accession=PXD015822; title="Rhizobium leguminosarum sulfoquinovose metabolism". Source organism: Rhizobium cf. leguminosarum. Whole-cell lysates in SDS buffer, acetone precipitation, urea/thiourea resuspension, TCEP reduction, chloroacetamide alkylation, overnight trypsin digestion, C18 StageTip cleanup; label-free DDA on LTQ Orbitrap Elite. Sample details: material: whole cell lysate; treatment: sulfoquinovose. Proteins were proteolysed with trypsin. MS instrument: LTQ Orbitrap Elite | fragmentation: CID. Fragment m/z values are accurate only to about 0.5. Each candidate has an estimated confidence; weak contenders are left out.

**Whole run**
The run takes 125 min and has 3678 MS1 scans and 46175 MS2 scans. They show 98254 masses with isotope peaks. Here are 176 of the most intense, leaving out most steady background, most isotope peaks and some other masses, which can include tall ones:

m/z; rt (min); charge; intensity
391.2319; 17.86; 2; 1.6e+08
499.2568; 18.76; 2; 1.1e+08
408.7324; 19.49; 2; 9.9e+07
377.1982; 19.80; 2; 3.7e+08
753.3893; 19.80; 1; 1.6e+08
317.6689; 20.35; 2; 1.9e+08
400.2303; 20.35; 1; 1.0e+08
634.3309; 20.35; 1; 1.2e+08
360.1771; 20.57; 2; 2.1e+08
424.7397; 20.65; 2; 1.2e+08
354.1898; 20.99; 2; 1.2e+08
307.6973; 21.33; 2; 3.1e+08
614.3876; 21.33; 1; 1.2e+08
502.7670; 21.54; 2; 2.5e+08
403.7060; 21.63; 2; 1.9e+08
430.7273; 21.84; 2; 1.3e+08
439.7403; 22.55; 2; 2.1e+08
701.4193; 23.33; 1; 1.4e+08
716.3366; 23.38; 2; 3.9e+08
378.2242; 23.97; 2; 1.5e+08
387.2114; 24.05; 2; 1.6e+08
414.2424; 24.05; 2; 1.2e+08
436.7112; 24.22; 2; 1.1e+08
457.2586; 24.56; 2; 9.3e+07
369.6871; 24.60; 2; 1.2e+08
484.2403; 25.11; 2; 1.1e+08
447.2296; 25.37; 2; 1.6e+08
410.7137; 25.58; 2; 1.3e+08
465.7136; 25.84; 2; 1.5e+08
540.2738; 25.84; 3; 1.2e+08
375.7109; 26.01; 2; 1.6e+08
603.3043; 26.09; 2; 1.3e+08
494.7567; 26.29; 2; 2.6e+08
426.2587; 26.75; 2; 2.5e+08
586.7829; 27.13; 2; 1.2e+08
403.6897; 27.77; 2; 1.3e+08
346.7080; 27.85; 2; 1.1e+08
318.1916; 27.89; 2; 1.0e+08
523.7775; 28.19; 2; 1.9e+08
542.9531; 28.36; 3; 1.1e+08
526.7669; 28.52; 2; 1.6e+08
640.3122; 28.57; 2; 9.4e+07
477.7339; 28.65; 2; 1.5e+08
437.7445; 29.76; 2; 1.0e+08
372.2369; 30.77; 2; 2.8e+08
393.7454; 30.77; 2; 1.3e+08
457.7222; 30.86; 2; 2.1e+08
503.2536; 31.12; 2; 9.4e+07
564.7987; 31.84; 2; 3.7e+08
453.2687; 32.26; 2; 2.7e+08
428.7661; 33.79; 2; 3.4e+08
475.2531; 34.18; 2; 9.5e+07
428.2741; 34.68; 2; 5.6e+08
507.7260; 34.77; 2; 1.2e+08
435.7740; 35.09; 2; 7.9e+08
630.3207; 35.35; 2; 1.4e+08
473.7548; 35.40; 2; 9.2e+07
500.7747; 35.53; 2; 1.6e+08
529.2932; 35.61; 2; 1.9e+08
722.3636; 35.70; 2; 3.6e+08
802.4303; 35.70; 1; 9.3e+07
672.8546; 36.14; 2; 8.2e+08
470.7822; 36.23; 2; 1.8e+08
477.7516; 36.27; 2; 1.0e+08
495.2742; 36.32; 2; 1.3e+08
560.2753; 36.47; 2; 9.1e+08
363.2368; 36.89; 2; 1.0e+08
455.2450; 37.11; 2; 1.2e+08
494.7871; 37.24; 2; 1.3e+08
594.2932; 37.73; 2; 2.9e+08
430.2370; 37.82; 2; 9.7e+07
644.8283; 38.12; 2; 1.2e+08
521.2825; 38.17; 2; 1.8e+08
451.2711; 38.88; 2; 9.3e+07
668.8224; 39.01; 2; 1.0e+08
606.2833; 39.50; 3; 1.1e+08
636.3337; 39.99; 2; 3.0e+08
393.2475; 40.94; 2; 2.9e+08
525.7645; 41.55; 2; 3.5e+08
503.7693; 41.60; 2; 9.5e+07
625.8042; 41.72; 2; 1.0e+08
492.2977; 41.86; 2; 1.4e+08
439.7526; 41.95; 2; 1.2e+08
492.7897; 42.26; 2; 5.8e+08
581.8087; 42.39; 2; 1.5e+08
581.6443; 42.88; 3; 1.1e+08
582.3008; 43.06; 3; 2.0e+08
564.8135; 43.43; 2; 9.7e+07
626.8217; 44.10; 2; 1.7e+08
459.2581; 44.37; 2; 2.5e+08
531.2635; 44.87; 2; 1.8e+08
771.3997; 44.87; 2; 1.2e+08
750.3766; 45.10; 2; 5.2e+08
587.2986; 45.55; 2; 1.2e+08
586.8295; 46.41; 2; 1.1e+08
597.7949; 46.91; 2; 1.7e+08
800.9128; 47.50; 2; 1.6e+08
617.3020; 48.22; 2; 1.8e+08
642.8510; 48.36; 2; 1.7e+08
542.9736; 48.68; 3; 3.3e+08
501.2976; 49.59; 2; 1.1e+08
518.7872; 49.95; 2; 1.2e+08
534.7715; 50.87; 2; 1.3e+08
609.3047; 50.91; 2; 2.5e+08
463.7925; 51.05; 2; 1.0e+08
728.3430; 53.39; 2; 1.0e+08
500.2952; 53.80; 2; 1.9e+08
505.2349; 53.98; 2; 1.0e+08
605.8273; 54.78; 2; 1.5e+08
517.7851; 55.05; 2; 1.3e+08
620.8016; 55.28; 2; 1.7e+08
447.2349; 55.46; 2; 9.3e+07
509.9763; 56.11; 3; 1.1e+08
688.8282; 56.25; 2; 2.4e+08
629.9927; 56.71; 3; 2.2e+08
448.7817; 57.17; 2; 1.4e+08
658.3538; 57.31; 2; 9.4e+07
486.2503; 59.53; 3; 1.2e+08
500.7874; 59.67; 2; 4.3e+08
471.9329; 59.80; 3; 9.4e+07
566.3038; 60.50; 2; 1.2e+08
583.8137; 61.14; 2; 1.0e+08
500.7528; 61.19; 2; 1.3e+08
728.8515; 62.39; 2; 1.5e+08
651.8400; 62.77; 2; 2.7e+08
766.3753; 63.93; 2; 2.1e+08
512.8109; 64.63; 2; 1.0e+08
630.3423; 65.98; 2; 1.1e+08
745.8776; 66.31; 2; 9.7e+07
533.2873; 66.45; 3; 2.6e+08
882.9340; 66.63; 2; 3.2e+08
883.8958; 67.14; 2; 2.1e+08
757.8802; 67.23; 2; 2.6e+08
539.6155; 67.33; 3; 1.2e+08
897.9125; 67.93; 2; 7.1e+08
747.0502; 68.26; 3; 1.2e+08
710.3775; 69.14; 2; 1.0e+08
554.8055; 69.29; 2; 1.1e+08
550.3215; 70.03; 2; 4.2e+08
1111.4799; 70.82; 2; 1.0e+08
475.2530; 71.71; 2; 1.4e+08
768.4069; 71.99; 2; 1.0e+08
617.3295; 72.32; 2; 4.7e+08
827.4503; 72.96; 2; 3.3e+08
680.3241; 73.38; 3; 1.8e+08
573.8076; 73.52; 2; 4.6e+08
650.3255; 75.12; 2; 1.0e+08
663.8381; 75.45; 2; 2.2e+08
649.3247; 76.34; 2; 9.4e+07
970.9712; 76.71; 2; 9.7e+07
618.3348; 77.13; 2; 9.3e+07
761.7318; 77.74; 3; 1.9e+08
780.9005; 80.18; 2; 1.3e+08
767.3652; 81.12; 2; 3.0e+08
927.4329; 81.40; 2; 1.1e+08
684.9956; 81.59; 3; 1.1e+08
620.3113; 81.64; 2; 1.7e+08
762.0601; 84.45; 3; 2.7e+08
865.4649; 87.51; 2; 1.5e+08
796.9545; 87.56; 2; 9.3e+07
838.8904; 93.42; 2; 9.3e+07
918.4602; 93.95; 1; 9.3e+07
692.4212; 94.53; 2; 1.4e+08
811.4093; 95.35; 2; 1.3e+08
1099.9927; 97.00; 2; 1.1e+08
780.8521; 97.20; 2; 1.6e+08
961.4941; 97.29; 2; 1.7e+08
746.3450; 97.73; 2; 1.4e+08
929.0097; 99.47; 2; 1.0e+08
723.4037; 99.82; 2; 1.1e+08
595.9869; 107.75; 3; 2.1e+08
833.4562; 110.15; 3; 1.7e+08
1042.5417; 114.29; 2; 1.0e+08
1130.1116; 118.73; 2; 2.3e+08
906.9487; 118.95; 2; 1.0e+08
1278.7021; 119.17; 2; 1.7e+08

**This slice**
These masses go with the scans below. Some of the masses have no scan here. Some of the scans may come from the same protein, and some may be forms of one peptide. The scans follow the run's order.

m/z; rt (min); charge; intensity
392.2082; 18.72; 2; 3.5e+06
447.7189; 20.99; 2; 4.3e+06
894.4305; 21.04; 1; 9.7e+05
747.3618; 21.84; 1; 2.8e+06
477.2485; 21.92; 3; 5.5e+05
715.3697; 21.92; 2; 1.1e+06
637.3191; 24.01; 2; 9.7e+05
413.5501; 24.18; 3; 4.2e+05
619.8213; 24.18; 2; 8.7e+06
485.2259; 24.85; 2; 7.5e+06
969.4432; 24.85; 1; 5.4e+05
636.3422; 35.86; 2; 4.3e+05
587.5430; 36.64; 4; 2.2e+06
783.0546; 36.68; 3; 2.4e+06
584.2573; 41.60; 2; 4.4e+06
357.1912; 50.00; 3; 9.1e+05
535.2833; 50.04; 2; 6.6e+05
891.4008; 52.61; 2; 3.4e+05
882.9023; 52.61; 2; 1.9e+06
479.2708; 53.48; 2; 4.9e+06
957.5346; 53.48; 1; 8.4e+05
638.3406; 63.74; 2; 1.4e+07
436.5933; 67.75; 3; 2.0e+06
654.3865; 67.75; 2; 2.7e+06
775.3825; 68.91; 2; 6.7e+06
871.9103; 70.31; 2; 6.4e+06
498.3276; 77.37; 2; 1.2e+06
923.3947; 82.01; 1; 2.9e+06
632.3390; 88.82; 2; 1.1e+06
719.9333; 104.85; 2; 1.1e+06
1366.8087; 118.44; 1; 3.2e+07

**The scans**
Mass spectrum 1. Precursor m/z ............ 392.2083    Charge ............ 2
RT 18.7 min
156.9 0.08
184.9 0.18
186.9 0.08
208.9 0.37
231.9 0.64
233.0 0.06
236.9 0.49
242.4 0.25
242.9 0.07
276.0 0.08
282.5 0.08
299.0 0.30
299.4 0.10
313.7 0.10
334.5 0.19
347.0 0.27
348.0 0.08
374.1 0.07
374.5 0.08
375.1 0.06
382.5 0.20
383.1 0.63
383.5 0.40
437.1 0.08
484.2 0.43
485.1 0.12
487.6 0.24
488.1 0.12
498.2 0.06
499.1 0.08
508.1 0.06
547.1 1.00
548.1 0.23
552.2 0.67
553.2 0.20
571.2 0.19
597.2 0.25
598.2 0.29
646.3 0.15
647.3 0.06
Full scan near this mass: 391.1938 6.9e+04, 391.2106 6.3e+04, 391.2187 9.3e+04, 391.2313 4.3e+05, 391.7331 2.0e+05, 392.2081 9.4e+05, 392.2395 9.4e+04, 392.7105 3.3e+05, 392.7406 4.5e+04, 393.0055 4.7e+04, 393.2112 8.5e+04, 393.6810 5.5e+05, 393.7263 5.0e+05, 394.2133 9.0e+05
Peak assignments:
ion	m/z
y1-H2O	156.9
a2	208.9
y2	231.9
b2	236.9
y3	347.0
precursor-H2O^2+	383.1
b4	437.1
y5	547.1
y5 M+1	548.1
b5	552.2
b5 M+1	553.2
y6	646.3
y6 M+1	647.3
Likeliest peptide: HVSLDGR
Confidence: 90%

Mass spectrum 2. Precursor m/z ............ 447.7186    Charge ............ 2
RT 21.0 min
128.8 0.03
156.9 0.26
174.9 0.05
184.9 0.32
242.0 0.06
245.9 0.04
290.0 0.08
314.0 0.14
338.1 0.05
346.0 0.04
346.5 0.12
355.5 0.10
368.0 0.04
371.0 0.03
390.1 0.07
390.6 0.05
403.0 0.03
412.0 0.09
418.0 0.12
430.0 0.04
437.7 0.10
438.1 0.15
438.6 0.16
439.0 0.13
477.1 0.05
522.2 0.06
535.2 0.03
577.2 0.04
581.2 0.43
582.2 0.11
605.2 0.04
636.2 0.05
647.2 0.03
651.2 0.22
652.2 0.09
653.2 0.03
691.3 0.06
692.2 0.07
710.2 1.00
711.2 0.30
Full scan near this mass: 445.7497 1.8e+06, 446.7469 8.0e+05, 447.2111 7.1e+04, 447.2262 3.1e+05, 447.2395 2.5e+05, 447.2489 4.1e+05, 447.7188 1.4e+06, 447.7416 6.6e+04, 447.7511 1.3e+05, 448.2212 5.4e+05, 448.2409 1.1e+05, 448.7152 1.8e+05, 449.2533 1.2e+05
Peak assignments:
ion	m/z
a2 or y1-H2O	156.9
y1	174.9
b2	184.9
y2	290.0
b3	314.0
y5-H2O^2+	346.5
y5^2+	355.5
y6^2+	412.0
y3	418.0
precursor-H2O^2+	438.6
b4	477.1
a5	577.2
y4	581.2
y4 M+1	582.2
b5	605.2
y5	710.2
y5 M+1	711.2
Likeliest peptide: ALEYQDR
Confidence: 99%

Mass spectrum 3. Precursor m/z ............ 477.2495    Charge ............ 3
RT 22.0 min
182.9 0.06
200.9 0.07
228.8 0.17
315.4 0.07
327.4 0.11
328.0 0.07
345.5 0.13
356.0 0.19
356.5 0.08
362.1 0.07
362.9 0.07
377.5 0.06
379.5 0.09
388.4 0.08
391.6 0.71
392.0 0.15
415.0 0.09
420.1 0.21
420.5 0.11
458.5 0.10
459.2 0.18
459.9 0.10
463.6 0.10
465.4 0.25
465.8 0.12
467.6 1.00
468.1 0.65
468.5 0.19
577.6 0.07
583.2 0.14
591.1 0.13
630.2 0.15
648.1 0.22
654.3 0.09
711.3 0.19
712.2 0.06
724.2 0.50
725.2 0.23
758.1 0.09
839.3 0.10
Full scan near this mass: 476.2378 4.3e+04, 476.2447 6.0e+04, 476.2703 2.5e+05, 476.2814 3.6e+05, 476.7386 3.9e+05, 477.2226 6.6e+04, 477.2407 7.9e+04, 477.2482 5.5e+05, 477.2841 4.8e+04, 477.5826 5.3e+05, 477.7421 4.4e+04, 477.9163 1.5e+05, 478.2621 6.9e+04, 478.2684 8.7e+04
Peak assignments:
ion	m/z
b7^2+	356.0
y8-H2O^2+	379.5
y8^2+	388.4
b8^2+	391.6
y9-H2O^2+	415.0
b9^2+	420.1
b10^2+	463.6
b12^2+	577.6
b5	583.2
y5	591.1
y6-H2O	630.2
y6	648.1
b6	654.3
b7	711.3
b7 M+1	712.2
b9	839.3
Likeliest peptide: RVPVMAGAGSNNTR
Confidence: 99%

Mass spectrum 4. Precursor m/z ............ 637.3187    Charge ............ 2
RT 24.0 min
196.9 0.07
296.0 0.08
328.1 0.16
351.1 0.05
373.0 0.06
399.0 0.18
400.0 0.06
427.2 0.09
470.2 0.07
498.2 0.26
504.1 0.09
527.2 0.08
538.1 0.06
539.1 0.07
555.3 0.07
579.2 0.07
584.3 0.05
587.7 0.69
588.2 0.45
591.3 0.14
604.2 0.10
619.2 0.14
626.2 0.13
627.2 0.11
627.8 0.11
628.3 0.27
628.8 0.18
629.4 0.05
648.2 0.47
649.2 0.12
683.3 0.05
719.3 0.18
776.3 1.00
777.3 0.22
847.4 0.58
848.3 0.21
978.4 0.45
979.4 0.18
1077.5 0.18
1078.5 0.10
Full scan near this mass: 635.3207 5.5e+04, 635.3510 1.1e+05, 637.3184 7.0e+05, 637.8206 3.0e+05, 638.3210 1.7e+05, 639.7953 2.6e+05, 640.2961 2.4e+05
Against scan 3, the neutral mass is about 156.10 Da lighter. The peaks in common include that scan's y5 and y6. Moved by the same mass: that scan's b5 to 427.2 (b4 here), b6 to 498.2 (b5 here), b7 to 555.3 (b6 here), b9 to 683.3 (b8 here).
Peak assignments:
ion	m/z
b3	296.0
y7-H2O^2+	351.1
y3-NH3	373.0
b4	427.2
a5	470.2
b5	498.2
y4	504.1
a6	527.2
y11^2+	539.1
b6	555.3
y12^2+	587.7
y5	591.3
b7	626.2
precursor-H2O^2+	628.3
y6	648.2
y6 M+1	649.2
b8	683.3
y7	719.3
y8	776.3
y8 M+1	777.3
y9	847.4
y9 M+1	848.3
y10	978.4
y10 M+1	979.4
y11	1077.5
y11 M+1	1078.5
Likeliest peptide: VPVMAGAGSNNTR
Confidence: 99%

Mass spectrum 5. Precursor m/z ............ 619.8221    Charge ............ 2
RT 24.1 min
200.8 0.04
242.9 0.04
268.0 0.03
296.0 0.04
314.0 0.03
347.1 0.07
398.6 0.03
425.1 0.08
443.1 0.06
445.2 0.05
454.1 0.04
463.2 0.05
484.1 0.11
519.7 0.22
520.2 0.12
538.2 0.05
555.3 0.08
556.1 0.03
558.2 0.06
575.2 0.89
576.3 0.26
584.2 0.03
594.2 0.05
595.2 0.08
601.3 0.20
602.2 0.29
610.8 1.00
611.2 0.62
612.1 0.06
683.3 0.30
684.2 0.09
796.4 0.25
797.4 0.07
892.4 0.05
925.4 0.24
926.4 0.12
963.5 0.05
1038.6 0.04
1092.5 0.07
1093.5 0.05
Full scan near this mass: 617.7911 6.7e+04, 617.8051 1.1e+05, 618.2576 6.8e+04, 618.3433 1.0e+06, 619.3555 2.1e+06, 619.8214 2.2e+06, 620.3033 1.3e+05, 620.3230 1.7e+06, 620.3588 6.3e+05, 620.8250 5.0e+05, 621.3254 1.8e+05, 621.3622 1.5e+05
Peak assignments:
ion	m/z
b3-H2O	296.0
b3	314.0
y3	347.1
y7^2+	398.6
b4-H2O	425.1
b4	443.1
y8-H2O^2+	454.1
y8^2+	463.2
y4	484.1
y9^2+	519.7
b5-H2O	538.2
y10^2+	555.3
y5-H2O	594.2
y5-NH3	595.2
precursor-H2O^2+	610.8
y6	683.3
y6 M+1	684.2
y7	796.4
y7 M+1	797.4
b8	892.4
y8	925.4
y8 M+1	926.4
b9	963.5
y9	1038.6
Likeliest peptide: EAIELAQHAEK
Confidence: 99%

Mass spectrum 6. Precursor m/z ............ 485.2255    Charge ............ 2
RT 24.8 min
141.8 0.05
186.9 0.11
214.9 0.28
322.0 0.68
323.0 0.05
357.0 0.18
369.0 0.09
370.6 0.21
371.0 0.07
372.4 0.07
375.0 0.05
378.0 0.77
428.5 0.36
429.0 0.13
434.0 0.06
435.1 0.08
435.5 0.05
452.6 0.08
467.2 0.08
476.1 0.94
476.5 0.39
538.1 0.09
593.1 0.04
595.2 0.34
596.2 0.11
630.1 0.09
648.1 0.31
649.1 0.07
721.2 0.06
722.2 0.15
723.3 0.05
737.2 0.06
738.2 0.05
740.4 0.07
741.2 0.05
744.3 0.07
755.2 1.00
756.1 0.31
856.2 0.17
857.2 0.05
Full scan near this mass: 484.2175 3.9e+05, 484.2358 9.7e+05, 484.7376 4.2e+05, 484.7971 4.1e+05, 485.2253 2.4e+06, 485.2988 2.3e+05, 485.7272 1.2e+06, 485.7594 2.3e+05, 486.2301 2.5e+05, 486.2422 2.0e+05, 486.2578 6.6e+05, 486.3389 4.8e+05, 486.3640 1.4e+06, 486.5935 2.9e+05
Peak assignments:
ion	m/z
a2	186.9
b2	214.9
y2	322.0
b3-H2O	357.0
y6-H2O^2+	369.0
b3	375.0
y6^2+	378.0
y7^2+	428.5
precursor-H2O^2+	476.1
y4	538.1
y5	595.2
y5 M+1	596.2
b6-H2O	630.1
b6	648.1
b6 M+1	649.1
y6-H2O	737.2
y6	755.2
y6 M+1	756.1
y7	856.2
y7 M+1	857.2
Likeliest peptide: ITC[+57.0215]GTDFR
Confidence: 99%

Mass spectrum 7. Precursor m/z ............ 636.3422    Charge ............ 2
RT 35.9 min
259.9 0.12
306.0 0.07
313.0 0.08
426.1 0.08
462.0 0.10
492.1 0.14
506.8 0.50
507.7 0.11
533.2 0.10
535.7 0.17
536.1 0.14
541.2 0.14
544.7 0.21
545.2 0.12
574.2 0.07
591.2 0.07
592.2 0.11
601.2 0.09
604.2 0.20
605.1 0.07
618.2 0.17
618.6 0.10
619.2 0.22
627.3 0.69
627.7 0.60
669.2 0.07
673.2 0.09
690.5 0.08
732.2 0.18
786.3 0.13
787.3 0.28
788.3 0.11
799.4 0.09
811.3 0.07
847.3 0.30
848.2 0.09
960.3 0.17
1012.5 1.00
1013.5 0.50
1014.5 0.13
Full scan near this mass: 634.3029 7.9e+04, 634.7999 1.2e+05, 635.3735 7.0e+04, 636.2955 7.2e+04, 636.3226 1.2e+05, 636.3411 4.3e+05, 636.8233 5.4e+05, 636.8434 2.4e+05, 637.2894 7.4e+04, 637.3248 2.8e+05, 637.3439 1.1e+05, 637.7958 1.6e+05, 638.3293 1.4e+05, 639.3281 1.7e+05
Peak assignments:
ion	m/z
b2	259.9
y9^2+	506.8
precursor-H2O^2+	627.3
y6	673.2
y7	786.3
b7	799.4
y9	1012.5
y9 M+1	1013.5
Likeliest peptide: MKPELAELANR
Confidence: 95%

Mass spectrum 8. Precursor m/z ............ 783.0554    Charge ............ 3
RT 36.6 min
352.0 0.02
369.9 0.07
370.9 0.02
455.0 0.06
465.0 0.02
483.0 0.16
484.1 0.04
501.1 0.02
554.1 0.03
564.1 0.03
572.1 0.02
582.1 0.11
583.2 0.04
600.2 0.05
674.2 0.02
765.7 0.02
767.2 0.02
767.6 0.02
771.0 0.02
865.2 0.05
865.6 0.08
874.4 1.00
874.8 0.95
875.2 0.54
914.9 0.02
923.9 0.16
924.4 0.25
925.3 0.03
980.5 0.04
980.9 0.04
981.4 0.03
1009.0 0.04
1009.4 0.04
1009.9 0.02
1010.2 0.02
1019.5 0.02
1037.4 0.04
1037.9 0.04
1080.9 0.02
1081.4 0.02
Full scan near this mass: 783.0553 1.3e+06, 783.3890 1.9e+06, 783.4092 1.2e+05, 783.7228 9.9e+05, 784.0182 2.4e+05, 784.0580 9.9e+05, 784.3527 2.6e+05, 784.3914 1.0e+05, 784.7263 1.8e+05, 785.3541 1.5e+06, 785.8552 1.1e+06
Peak assignments:
ion	m/z
b6-H2O	483.0
b6-H2O M+1	484.1
b7-H2O	582.1
b7-H2O M+1	583.2
b7	600.2
y17-H2O^2+	865.6
y17^2+	874.4
y18^2+	924.4
y19^2+	980.5
y20^2+	1009.0
Likeliest peptide: EGSGGLVPVGTTGESPTLSHAEHK
Confidence: 90%

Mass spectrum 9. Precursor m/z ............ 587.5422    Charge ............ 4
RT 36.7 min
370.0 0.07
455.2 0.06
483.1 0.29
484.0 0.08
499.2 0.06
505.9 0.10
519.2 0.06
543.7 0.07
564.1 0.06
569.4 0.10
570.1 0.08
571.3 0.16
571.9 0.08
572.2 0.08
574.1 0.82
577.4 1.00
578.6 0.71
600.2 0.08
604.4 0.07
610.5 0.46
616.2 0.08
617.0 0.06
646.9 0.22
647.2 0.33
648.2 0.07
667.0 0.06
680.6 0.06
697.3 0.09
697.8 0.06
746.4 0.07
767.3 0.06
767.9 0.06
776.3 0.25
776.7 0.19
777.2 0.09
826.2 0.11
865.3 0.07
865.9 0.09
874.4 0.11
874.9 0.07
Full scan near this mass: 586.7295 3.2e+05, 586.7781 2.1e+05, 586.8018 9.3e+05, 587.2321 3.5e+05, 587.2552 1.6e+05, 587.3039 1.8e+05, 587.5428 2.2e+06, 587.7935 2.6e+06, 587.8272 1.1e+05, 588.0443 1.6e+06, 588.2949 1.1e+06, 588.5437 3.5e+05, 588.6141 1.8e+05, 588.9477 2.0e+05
Peak assignments:
ion	m/z
b5-H2O	370.0
b6-H2O	483.1
b7	600.2
y12^2+	647.2
b8 or y13^2+	697.3
y15^2+	776.3
y16^2+	826.2
y17^2+	874.4
Likeliest peptide: EGSGGLVPVGTTGESPTLSHAEHK
Confidence: 90%

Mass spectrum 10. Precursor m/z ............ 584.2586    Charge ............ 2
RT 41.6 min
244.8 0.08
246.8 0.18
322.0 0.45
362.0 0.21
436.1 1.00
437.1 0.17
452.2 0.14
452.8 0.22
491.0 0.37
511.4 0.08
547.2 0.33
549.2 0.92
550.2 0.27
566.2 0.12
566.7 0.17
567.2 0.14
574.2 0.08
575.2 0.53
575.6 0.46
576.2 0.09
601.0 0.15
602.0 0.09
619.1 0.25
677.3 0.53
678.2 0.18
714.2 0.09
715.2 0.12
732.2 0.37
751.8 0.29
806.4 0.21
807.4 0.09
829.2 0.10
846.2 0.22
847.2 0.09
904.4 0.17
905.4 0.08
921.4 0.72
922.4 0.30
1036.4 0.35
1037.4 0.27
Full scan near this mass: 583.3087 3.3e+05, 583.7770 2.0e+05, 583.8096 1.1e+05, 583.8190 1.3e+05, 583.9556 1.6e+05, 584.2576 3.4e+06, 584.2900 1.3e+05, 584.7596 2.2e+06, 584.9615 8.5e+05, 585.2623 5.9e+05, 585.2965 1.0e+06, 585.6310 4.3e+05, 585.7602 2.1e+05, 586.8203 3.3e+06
Peak assignments:
ion	m/z
b2	246.8
y2	322.0
b3	362.0
y3	436.1
y3 M+1	437.1
b4	491.0
y4	549.2
y4 M+1	550.2
precursor-H2O^2+	575.2
b5-H2O	601.0
b5	619.1
y5	677.3
y5 M+1	678.2
b6-H2O	714.2
b6-NH3	715.2
b6	732.2
y6	806.4
y6 M+1	807.4
b7-NH3	829.2
b7	846.2
b7 M+1	847.2
y7	921.4
y7 M+1	922.4
y8	1036.4
y8 M+1	1037.4
Likeliest peptide: MDDEQLNFR
Confidence: 99%

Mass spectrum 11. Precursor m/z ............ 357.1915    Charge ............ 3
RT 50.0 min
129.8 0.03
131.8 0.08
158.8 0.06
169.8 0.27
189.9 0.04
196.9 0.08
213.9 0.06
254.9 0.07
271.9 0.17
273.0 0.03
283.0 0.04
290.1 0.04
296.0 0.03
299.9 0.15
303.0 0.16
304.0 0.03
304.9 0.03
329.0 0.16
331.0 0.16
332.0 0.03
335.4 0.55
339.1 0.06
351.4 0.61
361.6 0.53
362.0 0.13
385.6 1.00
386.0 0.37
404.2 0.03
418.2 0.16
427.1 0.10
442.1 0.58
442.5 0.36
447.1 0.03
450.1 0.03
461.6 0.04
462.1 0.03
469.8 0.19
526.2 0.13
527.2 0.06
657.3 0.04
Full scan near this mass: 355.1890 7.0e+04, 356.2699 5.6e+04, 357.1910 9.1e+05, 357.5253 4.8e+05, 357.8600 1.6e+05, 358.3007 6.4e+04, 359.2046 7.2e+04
Peak assignments:
ion	m/z
a2 or y2-H2O	271.9
y2	290.1
b2	299.9
y5^2+	329.0
precursor-H2O^3+	351.4
y6^2+	385.6
y3	427.1
y7^2+	442.1
y4	526.2
y4 M+1	527.2
y5	657.3
Likeliest peptide: WLLMVHDR
Confidence: 95%

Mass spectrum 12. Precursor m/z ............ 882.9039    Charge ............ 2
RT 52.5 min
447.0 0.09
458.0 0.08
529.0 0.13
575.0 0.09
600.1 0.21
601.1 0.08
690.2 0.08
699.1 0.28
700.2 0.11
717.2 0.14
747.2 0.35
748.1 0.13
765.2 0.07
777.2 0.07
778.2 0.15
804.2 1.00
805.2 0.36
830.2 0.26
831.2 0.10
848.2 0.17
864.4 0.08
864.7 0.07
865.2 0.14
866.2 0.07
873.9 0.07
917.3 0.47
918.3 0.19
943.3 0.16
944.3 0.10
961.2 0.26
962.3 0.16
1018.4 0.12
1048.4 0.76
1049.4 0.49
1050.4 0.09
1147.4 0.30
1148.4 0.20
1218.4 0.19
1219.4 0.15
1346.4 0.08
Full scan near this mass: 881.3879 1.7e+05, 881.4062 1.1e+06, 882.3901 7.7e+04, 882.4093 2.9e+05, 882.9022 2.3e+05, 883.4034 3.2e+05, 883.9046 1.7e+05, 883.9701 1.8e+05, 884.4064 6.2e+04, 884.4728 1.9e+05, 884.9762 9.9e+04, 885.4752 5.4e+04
Peak assignments:
ion	m/z
y4	447.0
b5-H2O	458.0
b6-H2O	529.0
y5	575.0
b7-H2O	600.1
b7-H2O M+1	601.1
y6	690.2
b8-H2O	699.1
b8-H2O M+1	700.2
b8	717.2
y7	747.2
y7 M+1	748.1
y8	804.2
y8 M+1	805.2
b9-H2O	830.2
b9-H2O M+1	831.2
b9	848.2
precursor-H2O^2+	873.9
y9	917.3
y9 M+1	918.3
b10-H2O	943.3
b10-H2O M+1	944.3
b10	961.2
b10 M+1	962.3
b11	1018.4
y10	1048.4
y10 M+1	1049.4
y11	1147.4
y11 M+1	1148.4
y12	1218.4
y12 M+1	1219.4
y14	1346.4
Likeliest peptide: EGMTGAAVMLGGDQSANR
Confidence: 99%

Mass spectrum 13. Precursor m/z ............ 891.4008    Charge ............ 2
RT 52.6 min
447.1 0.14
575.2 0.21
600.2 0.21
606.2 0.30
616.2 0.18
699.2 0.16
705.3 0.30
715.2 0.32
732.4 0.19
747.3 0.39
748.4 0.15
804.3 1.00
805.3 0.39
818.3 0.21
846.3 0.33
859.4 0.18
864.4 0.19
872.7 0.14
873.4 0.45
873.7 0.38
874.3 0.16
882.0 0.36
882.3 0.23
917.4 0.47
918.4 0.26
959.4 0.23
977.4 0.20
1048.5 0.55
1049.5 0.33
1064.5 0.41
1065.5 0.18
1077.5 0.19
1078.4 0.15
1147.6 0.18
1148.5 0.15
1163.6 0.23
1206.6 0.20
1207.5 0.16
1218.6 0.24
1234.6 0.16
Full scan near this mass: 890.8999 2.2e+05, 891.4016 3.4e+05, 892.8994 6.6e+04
Peak assignments:
ion	m/z
y4	447.1
y5	575.2
b7-H2O	600.2
y15^2+	732.4
y7	747.3
y7 M+1	748.4
y8	804.3
y8 M+1	805.3
b9-H2O	846.3
b9	864.4
precursor-H2O^2+	882.0
y9	917.4
y9 M+1	918.4
b10-H2O	959.4
b10	977.4
y10	1064.5
y10 M+1	1065.5
y11	1163.6
b13	1206.6
b13 M+1	1207.5
y12	1234.6
Likeliest peptide: EGMTGAAVM[+15.9949]LGGDQSANR as its M+1 isotope
Confidence: 80%
Close rivals: EGM[+15.9949]TGAAVMLGGDQSANR as its M+1 isotope (prob. 15%)
The site of the modification is ambiguous.

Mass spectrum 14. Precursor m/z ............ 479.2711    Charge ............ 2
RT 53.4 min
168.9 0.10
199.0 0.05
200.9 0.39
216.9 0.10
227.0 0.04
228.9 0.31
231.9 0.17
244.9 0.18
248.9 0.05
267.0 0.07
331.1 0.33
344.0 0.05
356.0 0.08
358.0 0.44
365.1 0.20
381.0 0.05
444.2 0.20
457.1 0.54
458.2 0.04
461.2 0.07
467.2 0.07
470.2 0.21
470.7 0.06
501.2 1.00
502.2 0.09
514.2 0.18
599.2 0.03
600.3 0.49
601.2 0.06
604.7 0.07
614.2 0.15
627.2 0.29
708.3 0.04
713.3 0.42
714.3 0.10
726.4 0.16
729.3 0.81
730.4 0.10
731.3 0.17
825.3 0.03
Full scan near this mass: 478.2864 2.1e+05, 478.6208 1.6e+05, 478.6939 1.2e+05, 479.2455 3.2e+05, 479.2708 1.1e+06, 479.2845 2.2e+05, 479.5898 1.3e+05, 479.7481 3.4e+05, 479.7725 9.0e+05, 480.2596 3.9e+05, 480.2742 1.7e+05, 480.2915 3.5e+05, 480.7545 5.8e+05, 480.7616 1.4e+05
Peak assignments:
ion	m/z
a2	200.9
b2	228.9
y2	231.9
y3	331.1
b3	358.0
y7^2+	365.1
y4	444.2
b4	457.1
b4 M+1	458.2
precursor-H2O^2+	470.2
y5	501.2
y5 M+1	502.2
b5	514.2
a6	599.2
y6	600.3
y6 M+1	601.2
b6	627.2
b7-H2O	708.3
b7	726.4
y7	729.3
y7 M+1	730.4
y8-NH3	825.3
Likeliest peptide: DIEVGIVGR
Confidence: 99%

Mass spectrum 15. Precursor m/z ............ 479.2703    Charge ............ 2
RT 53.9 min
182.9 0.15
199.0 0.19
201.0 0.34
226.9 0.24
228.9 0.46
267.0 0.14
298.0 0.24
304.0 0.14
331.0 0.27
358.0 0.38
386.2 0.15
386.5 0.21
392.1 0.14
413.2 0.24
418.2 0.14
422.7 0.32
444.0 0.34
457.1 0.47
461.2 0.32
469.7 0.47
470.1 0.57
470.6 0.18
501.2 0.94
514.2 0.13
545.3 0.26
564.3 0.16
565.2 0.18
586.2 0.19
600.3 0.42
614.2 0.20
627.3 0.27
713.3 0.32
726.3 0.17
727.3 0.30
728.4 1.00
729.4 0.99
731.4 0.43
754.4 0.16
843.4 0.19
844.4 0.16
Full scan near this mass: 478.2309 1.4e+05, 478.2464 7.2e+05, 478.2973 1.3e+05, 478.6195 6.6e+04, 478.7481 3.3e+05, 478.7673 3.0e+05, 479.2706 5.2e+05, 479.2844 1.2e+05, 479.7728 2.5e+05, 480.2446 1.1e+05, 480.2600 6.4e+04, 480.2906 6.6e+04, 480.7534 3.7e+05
The same precursor as scan 14. Shared peaks include that scan's b4, b5, b6, b7, y3, y4, y5 and y6.
Peak assignments:
ion	m/z
a2	201.0
b2	228.9
y3	331.0
b3	358.0
y4	444.0
b4	457.1
precursor-H2O^2+	470.1
y5	501.2
b5	514.2
y6	600.3
b6	627.3
b7	726.3
Likeliest peptide: DIEVGIVGR
Confidence: 99%

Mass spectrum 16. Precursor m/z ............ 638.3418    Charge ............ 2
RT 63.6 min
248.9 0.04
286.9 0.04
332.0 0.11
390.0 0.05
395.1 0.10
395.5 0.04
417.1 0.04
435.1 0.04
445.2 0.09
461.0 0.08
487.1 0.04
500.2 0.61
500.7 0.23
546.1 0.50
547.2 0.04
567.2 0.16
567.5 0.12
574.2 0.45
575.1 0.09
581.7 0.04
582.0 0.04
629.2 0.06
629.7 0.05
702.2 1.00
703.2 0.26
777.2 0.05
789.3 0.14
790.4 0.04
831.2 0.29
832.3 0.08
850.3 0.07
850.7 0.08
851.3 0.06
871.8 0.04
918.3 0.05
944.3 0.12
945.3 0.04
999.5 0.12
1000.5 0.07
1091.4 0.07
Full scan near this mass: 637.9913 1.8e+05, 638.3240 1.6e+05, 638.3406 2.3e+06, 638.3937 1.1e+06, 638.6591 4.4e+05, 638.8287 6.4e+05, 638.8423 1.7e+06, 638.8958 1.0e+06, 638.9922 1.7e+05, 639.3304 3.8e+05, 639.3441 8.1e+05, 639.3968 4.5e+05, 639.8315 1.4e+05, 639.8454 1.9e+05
Peak assignments:
ion	m/z
b3	332.0
y4	435.1
b4	445.2
y10^2+	546.1
b5	574.2
b5 M+1	575.1
precursor-H2O^2+	629.2
y7	702.2
y7 M+1	703.2
y8	831.2
y8 M+1	832.3
y9	944.3
y9 M+1	945.3
y10	1091.4
Likeliest peptide: AIFLEPGLC[+57.0215]GAK
Confidence: 90%

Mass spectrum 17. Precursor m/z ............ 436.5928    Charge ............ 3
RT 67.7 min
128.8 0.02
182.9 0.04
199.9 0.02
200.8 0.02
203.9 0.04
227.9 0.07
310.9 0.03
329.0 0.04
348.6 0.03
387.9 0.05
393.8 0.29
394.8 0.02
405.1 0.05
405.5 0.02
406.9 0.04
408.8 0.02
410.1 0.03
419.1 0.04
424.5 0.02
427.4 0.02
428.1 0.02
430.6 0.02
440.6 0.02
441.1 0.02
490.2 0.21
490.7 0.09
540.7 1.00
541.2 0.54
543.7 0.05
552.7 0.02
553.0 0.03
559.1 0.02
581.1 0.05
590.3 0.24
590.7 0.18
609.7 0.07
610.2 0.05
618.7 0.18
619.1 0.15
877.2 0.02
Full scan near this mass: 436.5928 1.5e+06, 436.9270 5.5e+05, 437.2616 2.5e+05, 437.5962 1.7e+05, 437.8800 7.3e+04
Peak assignments:
ion	m/z
y2	203.9
b3	227.9
b4-H2O	310.9
b4	329.0
y6^2+	348.6
y11^3+	393.8
y7^2+	405.1
b5-H2O	410.1
precursor-H2O^3+	430.6
y9^2+	490.2
y10^2+	540.7
b11-H2O^2+	543.7
b11^2+	552.7
y5	559.1
y11^2+	590.3
y12-H2O^2+	609.7
y12^2+	618.7
Likeliest peptide: AGVTVALHLLEGK
Confidence: 99%

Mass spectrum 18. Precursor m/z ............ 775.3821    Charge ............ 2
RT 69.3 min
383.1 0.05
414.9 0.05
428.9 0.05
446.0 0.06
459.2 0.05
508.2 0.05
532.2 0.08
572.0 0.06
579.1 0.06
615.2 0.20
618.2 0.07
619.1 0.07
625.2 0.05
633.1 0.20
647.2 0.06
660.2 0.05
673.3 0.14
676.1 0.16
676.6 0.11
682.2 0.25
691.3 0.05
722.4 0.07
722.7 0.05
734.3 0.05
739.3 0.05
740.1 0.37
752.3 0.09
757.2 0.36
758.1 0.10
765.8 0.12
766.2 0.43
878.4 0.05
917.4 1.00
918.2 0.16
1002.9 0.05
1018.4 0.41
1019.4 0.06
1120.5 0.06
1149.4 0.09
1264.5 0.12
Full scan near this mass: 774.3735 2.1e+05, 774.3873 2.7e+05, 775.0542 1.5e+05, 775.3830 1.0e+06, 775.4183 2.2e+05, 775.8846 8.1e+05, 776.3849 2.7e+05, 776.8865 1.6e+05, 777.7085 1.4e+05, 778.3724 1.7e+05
Peak assignments:
ion	m/z
b4-H2O	383.1
y5	459.2
b5	532.2
b6-H2O	615.2
b6	633.1
y7-H2O or y13-H2O^2+	673.3
y13^2+	682.2
y7	691.3
precursor-H2O^2+	766.2
y9	917.4
y9 M+1	918.2
y10	1018.4
y10 M+1	1019.4
a11	1120.5
y11	1149.4
y12	1264.5
Likeliest peptide: SVVDMTPETMGALAK
Confidence: 99%

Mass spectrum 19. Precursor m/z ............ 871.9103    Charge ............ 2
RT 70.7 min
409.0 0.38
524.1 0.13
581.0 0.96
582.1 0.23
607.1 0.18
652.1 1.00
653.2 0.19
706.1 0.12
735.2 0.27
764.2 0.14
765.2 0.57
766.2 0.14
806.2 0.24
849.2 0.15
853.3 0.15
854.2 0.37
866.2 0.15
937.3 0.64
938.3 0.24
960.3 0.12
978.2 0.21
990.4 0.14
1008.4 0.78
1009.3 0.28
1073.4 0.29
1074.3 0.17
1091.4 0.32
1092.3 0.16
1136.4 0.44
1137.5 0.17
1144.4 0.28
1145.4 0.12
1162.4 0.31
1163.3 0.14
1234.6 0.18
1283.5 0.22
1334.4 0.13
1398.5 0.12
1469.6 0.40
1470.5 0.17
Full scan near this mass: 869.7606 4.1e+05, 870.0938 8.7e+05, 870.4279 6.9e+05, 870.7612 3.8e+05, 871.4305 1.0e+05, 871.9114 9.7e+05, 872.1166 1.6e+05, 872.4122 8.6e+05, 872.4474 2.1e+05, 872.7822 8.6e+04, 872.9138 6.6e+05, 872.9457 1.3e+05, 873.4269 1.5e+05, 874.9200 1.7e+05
Peak assignments:
ion	m/z
y3	409.0
y4	524.1
y5	581.0
y5 M+1	582.1
b5	607.1
y6	652.1
y6 M+1	653.2
b6	735.2
y7	765.2
y7 M+1	766.2
b7	806.2
a8 or y8-NH3	849.2
y8	866.2
y9	937.3
y9 M+1	938.3
b9-H2O	960.3
b9	978.2
y10-H2O	990.4
y10	1008.4
y10 M+1	1009.3
b10-H2O	1073.4
b10	1091.4
b10 M+1	1092.3
y11	1136.4
y11 M+1	1137.5
b11-H2O	1144.4
b11	1162.4
b11 M+1	1163.3
y12	1283.5
b13	1334.4
y13	1398.5
y14	1469.6
y14 M+1	1470.5
Likeliest peptide: LC[+57.0215]ADFQAATLAGDYAR
Confidence: 99%

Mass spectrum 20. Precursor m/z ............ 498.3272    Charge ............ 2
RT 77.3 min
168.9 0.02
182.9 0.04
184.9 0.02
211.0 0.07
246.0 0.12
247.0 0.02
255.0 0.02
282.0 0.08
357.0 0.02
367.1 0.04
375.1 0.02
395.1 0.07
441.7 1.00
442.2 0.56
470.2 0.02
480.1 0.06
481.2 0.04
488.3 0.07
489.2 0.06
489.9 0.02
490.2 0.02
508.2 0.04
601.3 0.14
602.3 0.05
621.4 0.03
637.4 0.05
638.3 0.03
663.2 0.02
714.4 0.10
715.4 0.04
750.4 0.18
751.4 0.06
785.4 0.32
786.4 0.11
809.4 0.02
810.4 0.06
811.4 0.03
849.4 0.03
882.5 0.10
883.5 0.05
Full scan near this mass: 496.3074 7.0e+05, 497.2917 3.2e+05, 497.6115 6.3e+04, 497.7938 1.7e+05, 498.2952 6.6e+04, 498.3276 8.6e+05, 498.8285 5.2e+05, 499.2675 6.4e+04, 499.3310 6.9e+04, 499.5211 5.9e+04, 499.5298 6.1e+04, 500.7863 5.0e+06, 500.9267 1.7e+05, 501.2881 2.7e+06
Peak assignments:
ion	m/z
b2	211.0
y2	246.0
b3	282.0
y3-H2O	357.0
a4	367.1
y3	375.1
b4	395.1
y8^2+	441.7
y4-H2O	470.2
y4	488.3
b5	508.2
y5	601.3
y5 M+1	602.3
b6	621.4
y6	714.4
y6 M+1	715.4
b7	750.4
b7 M+1	751.4
y7	785.4
y7 M+1	786.4
b8	849.4
y8	882.5
y8 M+1	883.5
Likeliest peptide: LPALLLEVK
Confidence: 99%

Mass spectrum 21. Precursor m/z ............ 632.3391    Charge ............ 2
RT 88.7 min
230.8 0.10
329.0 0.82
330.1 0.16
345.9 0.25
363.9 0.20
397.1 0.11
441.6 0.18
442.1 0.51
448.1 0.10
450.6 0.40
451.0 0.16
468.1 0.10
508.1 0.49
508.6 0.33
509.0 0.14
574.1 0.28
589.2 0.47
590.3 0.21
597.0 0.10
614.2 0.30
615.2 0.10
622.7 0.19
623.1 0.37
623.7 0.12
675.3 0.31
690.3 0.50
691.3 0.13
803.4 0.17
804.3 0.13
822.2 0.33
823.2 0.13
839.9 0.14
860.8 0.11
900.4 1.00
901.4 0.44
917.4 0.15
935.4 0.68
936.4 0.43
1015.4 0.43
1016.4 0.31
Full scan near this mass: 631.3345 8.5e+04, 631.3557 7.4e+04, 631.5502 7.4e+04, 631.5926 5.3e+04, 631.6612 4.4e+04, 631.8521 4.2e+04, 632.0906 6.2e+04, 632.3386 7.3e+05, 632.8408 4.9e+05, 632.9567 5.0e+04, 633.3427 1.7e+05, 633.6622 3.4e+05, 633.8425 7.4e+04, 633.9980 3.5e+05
Peak assignments:
ion	m/z
y3	329.0
b3-H2O	345.9
b3	363.9
y8-H2O^2+	441.6
y4	442.1
y8^2+	450.6
y9^2+	508.1
b5	574.1
y5	589.2
y5 M+1	590.3
precursor-H2O^2+	623.1
b6	675.3
y6	690.3
y6 M+1	691.3
y7	803.4
b7	822.2
b7 M+1	823.2
y8	900.4
y8 M+1	901.4
b8-H2O	917.4
b8	935.4
b8 M+1	936.4
y9	1015.4
y9 M+1	1016.4
Likeliest peptide: FTDPLTFLPGR
Confidence: 99%

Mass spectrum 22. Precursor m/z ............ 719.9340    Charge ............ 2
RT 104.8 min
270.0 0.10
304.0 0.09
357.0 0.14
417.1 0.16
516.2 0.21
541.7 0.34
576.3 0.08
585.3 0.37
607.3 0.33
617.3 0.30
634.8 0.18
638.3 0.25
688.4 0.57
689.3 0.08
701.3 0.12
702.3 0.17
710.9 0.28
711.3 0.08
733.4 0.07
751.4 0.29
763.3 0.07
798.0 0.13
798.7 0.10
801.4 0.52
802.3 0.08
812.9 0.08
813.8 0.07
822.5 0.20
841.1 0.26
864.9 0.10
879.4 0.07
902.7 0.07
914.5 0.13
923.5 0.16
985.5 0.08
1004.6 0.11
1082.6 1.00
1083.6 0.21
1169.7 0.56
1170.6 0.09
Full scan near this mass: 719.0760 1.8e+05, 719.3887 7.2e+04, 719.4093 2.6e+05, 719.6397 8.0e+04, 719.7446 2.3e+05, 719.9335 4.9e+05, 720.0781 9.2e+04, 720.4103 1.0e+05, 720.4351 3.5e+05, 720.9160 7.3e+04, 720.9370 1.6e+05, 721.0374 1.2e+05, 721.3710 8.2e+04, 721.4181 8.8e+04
Peak assignments:
ion	m/z
b3	270.0
y2	304.0
b4	357.0
y3	417.1
y4	516.2
y10^2+	541.7
y11-H2O^2+	576.3
y11^2+	585.3
y5	617.3
y12^2+	634.8
b7	638.3
y6	688.4
y6 M+1	689.3
precursor-H2O^2+	710.9
b8-H2O	733.4
b8	751.4
y7	801.4
y7 M+1	802.3
b9	822.5
y8	914.5
b10	923.5
y9	985.5
b11-H2O	1004.6
y10	1082.6
y10 M+1	1083.6
y11	1169.7
y11 M+1	1170.6
Likeliest peptide: GLVSPALLATVLER
Confidence: 99%

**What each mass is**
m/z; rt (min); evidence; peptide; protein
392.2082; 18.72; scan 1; HVSLDGR; Cytochrome P450 (A0A7Y2W4H1)
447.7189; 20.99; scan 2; ALEYQDR; dapA
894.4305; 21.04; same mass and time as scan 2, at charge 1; ALEYQDR; dapA
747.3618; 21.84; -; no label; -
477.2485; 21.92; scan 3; RVPVMAGAGSNNTR; dapA
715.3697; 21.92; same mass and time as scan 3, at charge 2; RVPVMAGAGSNNTR; dapA
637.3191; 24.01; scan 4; VPVMAGAGSNNTR; dapA
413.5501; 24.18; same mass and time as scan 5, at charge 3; EAIELAQHAEK; dapA
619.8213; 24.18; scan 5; EAIELAQHAEK; dapA
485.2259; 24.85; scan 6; ITC[+57.0215]GTDFR; dapA
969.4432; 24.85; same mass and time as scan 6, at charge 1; ITC[+57.0215]GTDFR; dapA
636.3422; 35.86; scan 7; MKPELAELANR; Cytochrome P450 (A0A7Y2W4H1)
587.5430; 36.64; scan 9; EGSGGLVPVGTTGESPTLSHAEHK; dapA
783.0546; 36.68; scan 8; EGSGGLVPVGTTGESPTLSHAEHK; dapA
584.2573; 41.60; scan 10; MDDEQLNFR; Crp/Fnr family transcriptional regulator (A0A7Y2R8L6)
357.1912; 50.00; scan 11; WLLMVHDR; Crp/Fnr family transcriptional regulator (A0A7Y2R8L6)
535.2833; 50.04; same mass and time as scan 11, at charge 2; WLLMVHDR; Crp/Fnr family transcriptional regulator (A0A7Y2R8L6)
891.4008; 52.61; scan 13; EGMTGAAVM[+15.9949]LGGDQSANR as its M+1 isotope (site uncertain); Crp/Fnr family transcriptional regulator (A0A7Y2R8L6)
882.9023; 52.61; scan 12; EGMTGAAVMLGGDQSANR; Crp/Fnr family transcriptional regulator (A0A7Y2R8L6)
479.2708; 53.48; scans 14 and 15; DIEVGIVGR; Crp/Fnr family transcriptional regulator (A0A7Y2R8L6)
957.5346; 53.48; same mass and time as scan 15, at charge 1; DIEVGIVGR; Crp/Fnr family transcriptional regulator (A0A7Y2R8L6)
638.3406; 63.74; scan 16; AIFLEPGLC[+57.0215]GAK; dapA
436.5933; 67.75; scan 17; AGVTVALHLLEGK; Crp/Fnr family transcriptional regulator (A0A7Y2R8L6)
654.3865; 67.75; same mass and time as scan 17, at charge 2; AGVTVALHLLEGK; Crp/Fnr family transcriptional regulator (A0A7Y2R8L6)
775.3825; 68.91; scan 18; SVVDMTPETMGALAK; dapA
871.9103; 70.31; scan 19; LC[+57.0215]ADFQAATLAGDYAR; dapA
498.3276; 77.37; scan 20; LPALLLEVK; SIS domain-containing protein (A0AAJ1AE42)
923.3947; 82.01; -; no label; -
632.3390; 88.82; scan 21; FTDPLTFLPGR; Cytochrome P450 (A0A7Y2W4H1)
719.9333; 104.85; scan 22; GLVSPALLATVLER; SIS domain-containing protein (A0AAJ1AE42)
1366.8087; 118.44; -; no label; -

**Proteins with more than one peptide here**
- Scans 1, 7 and 21: 3 peptides of Cytochrome P450 (HLI17_07155, A0A7Y2W4H1, Rhizobium laguerreae). These scans cover residues 15-21, 128-138 and 341-351 of its 414 residues.
- Scans 2, 3, 4, 5, 6, 8, 9, 16, 18 and 19: 9 peptides of 4-hydroxy-tetrahydrodipicolinate synthase (dapA, A0A7Y2W467, Rhizobium laguerreae). These scans cover residues 34-57, 70-94, 139-153, 176-183, 214-236 and 243-254 of its 294 residues.
- Scans 10, 11, 12, 13, 14, 15 and 17: 5 peptides of Crp/Fnr family transcriptional regulator (HLI17_24555, A0A7Y2R8L6, Rhizobium laguerreae). These scans cover residues 1-9, 68-94, 155-162 and 184-196 of its 239 residues.
- Scans 20 and 22: 2 peptides of SIS domain-containing protein (HFO42_29720, A0AAJ1AE42, Rhizobium leguminosarum). These scans cover residues 176-184 and 300-313 of its 337 residues.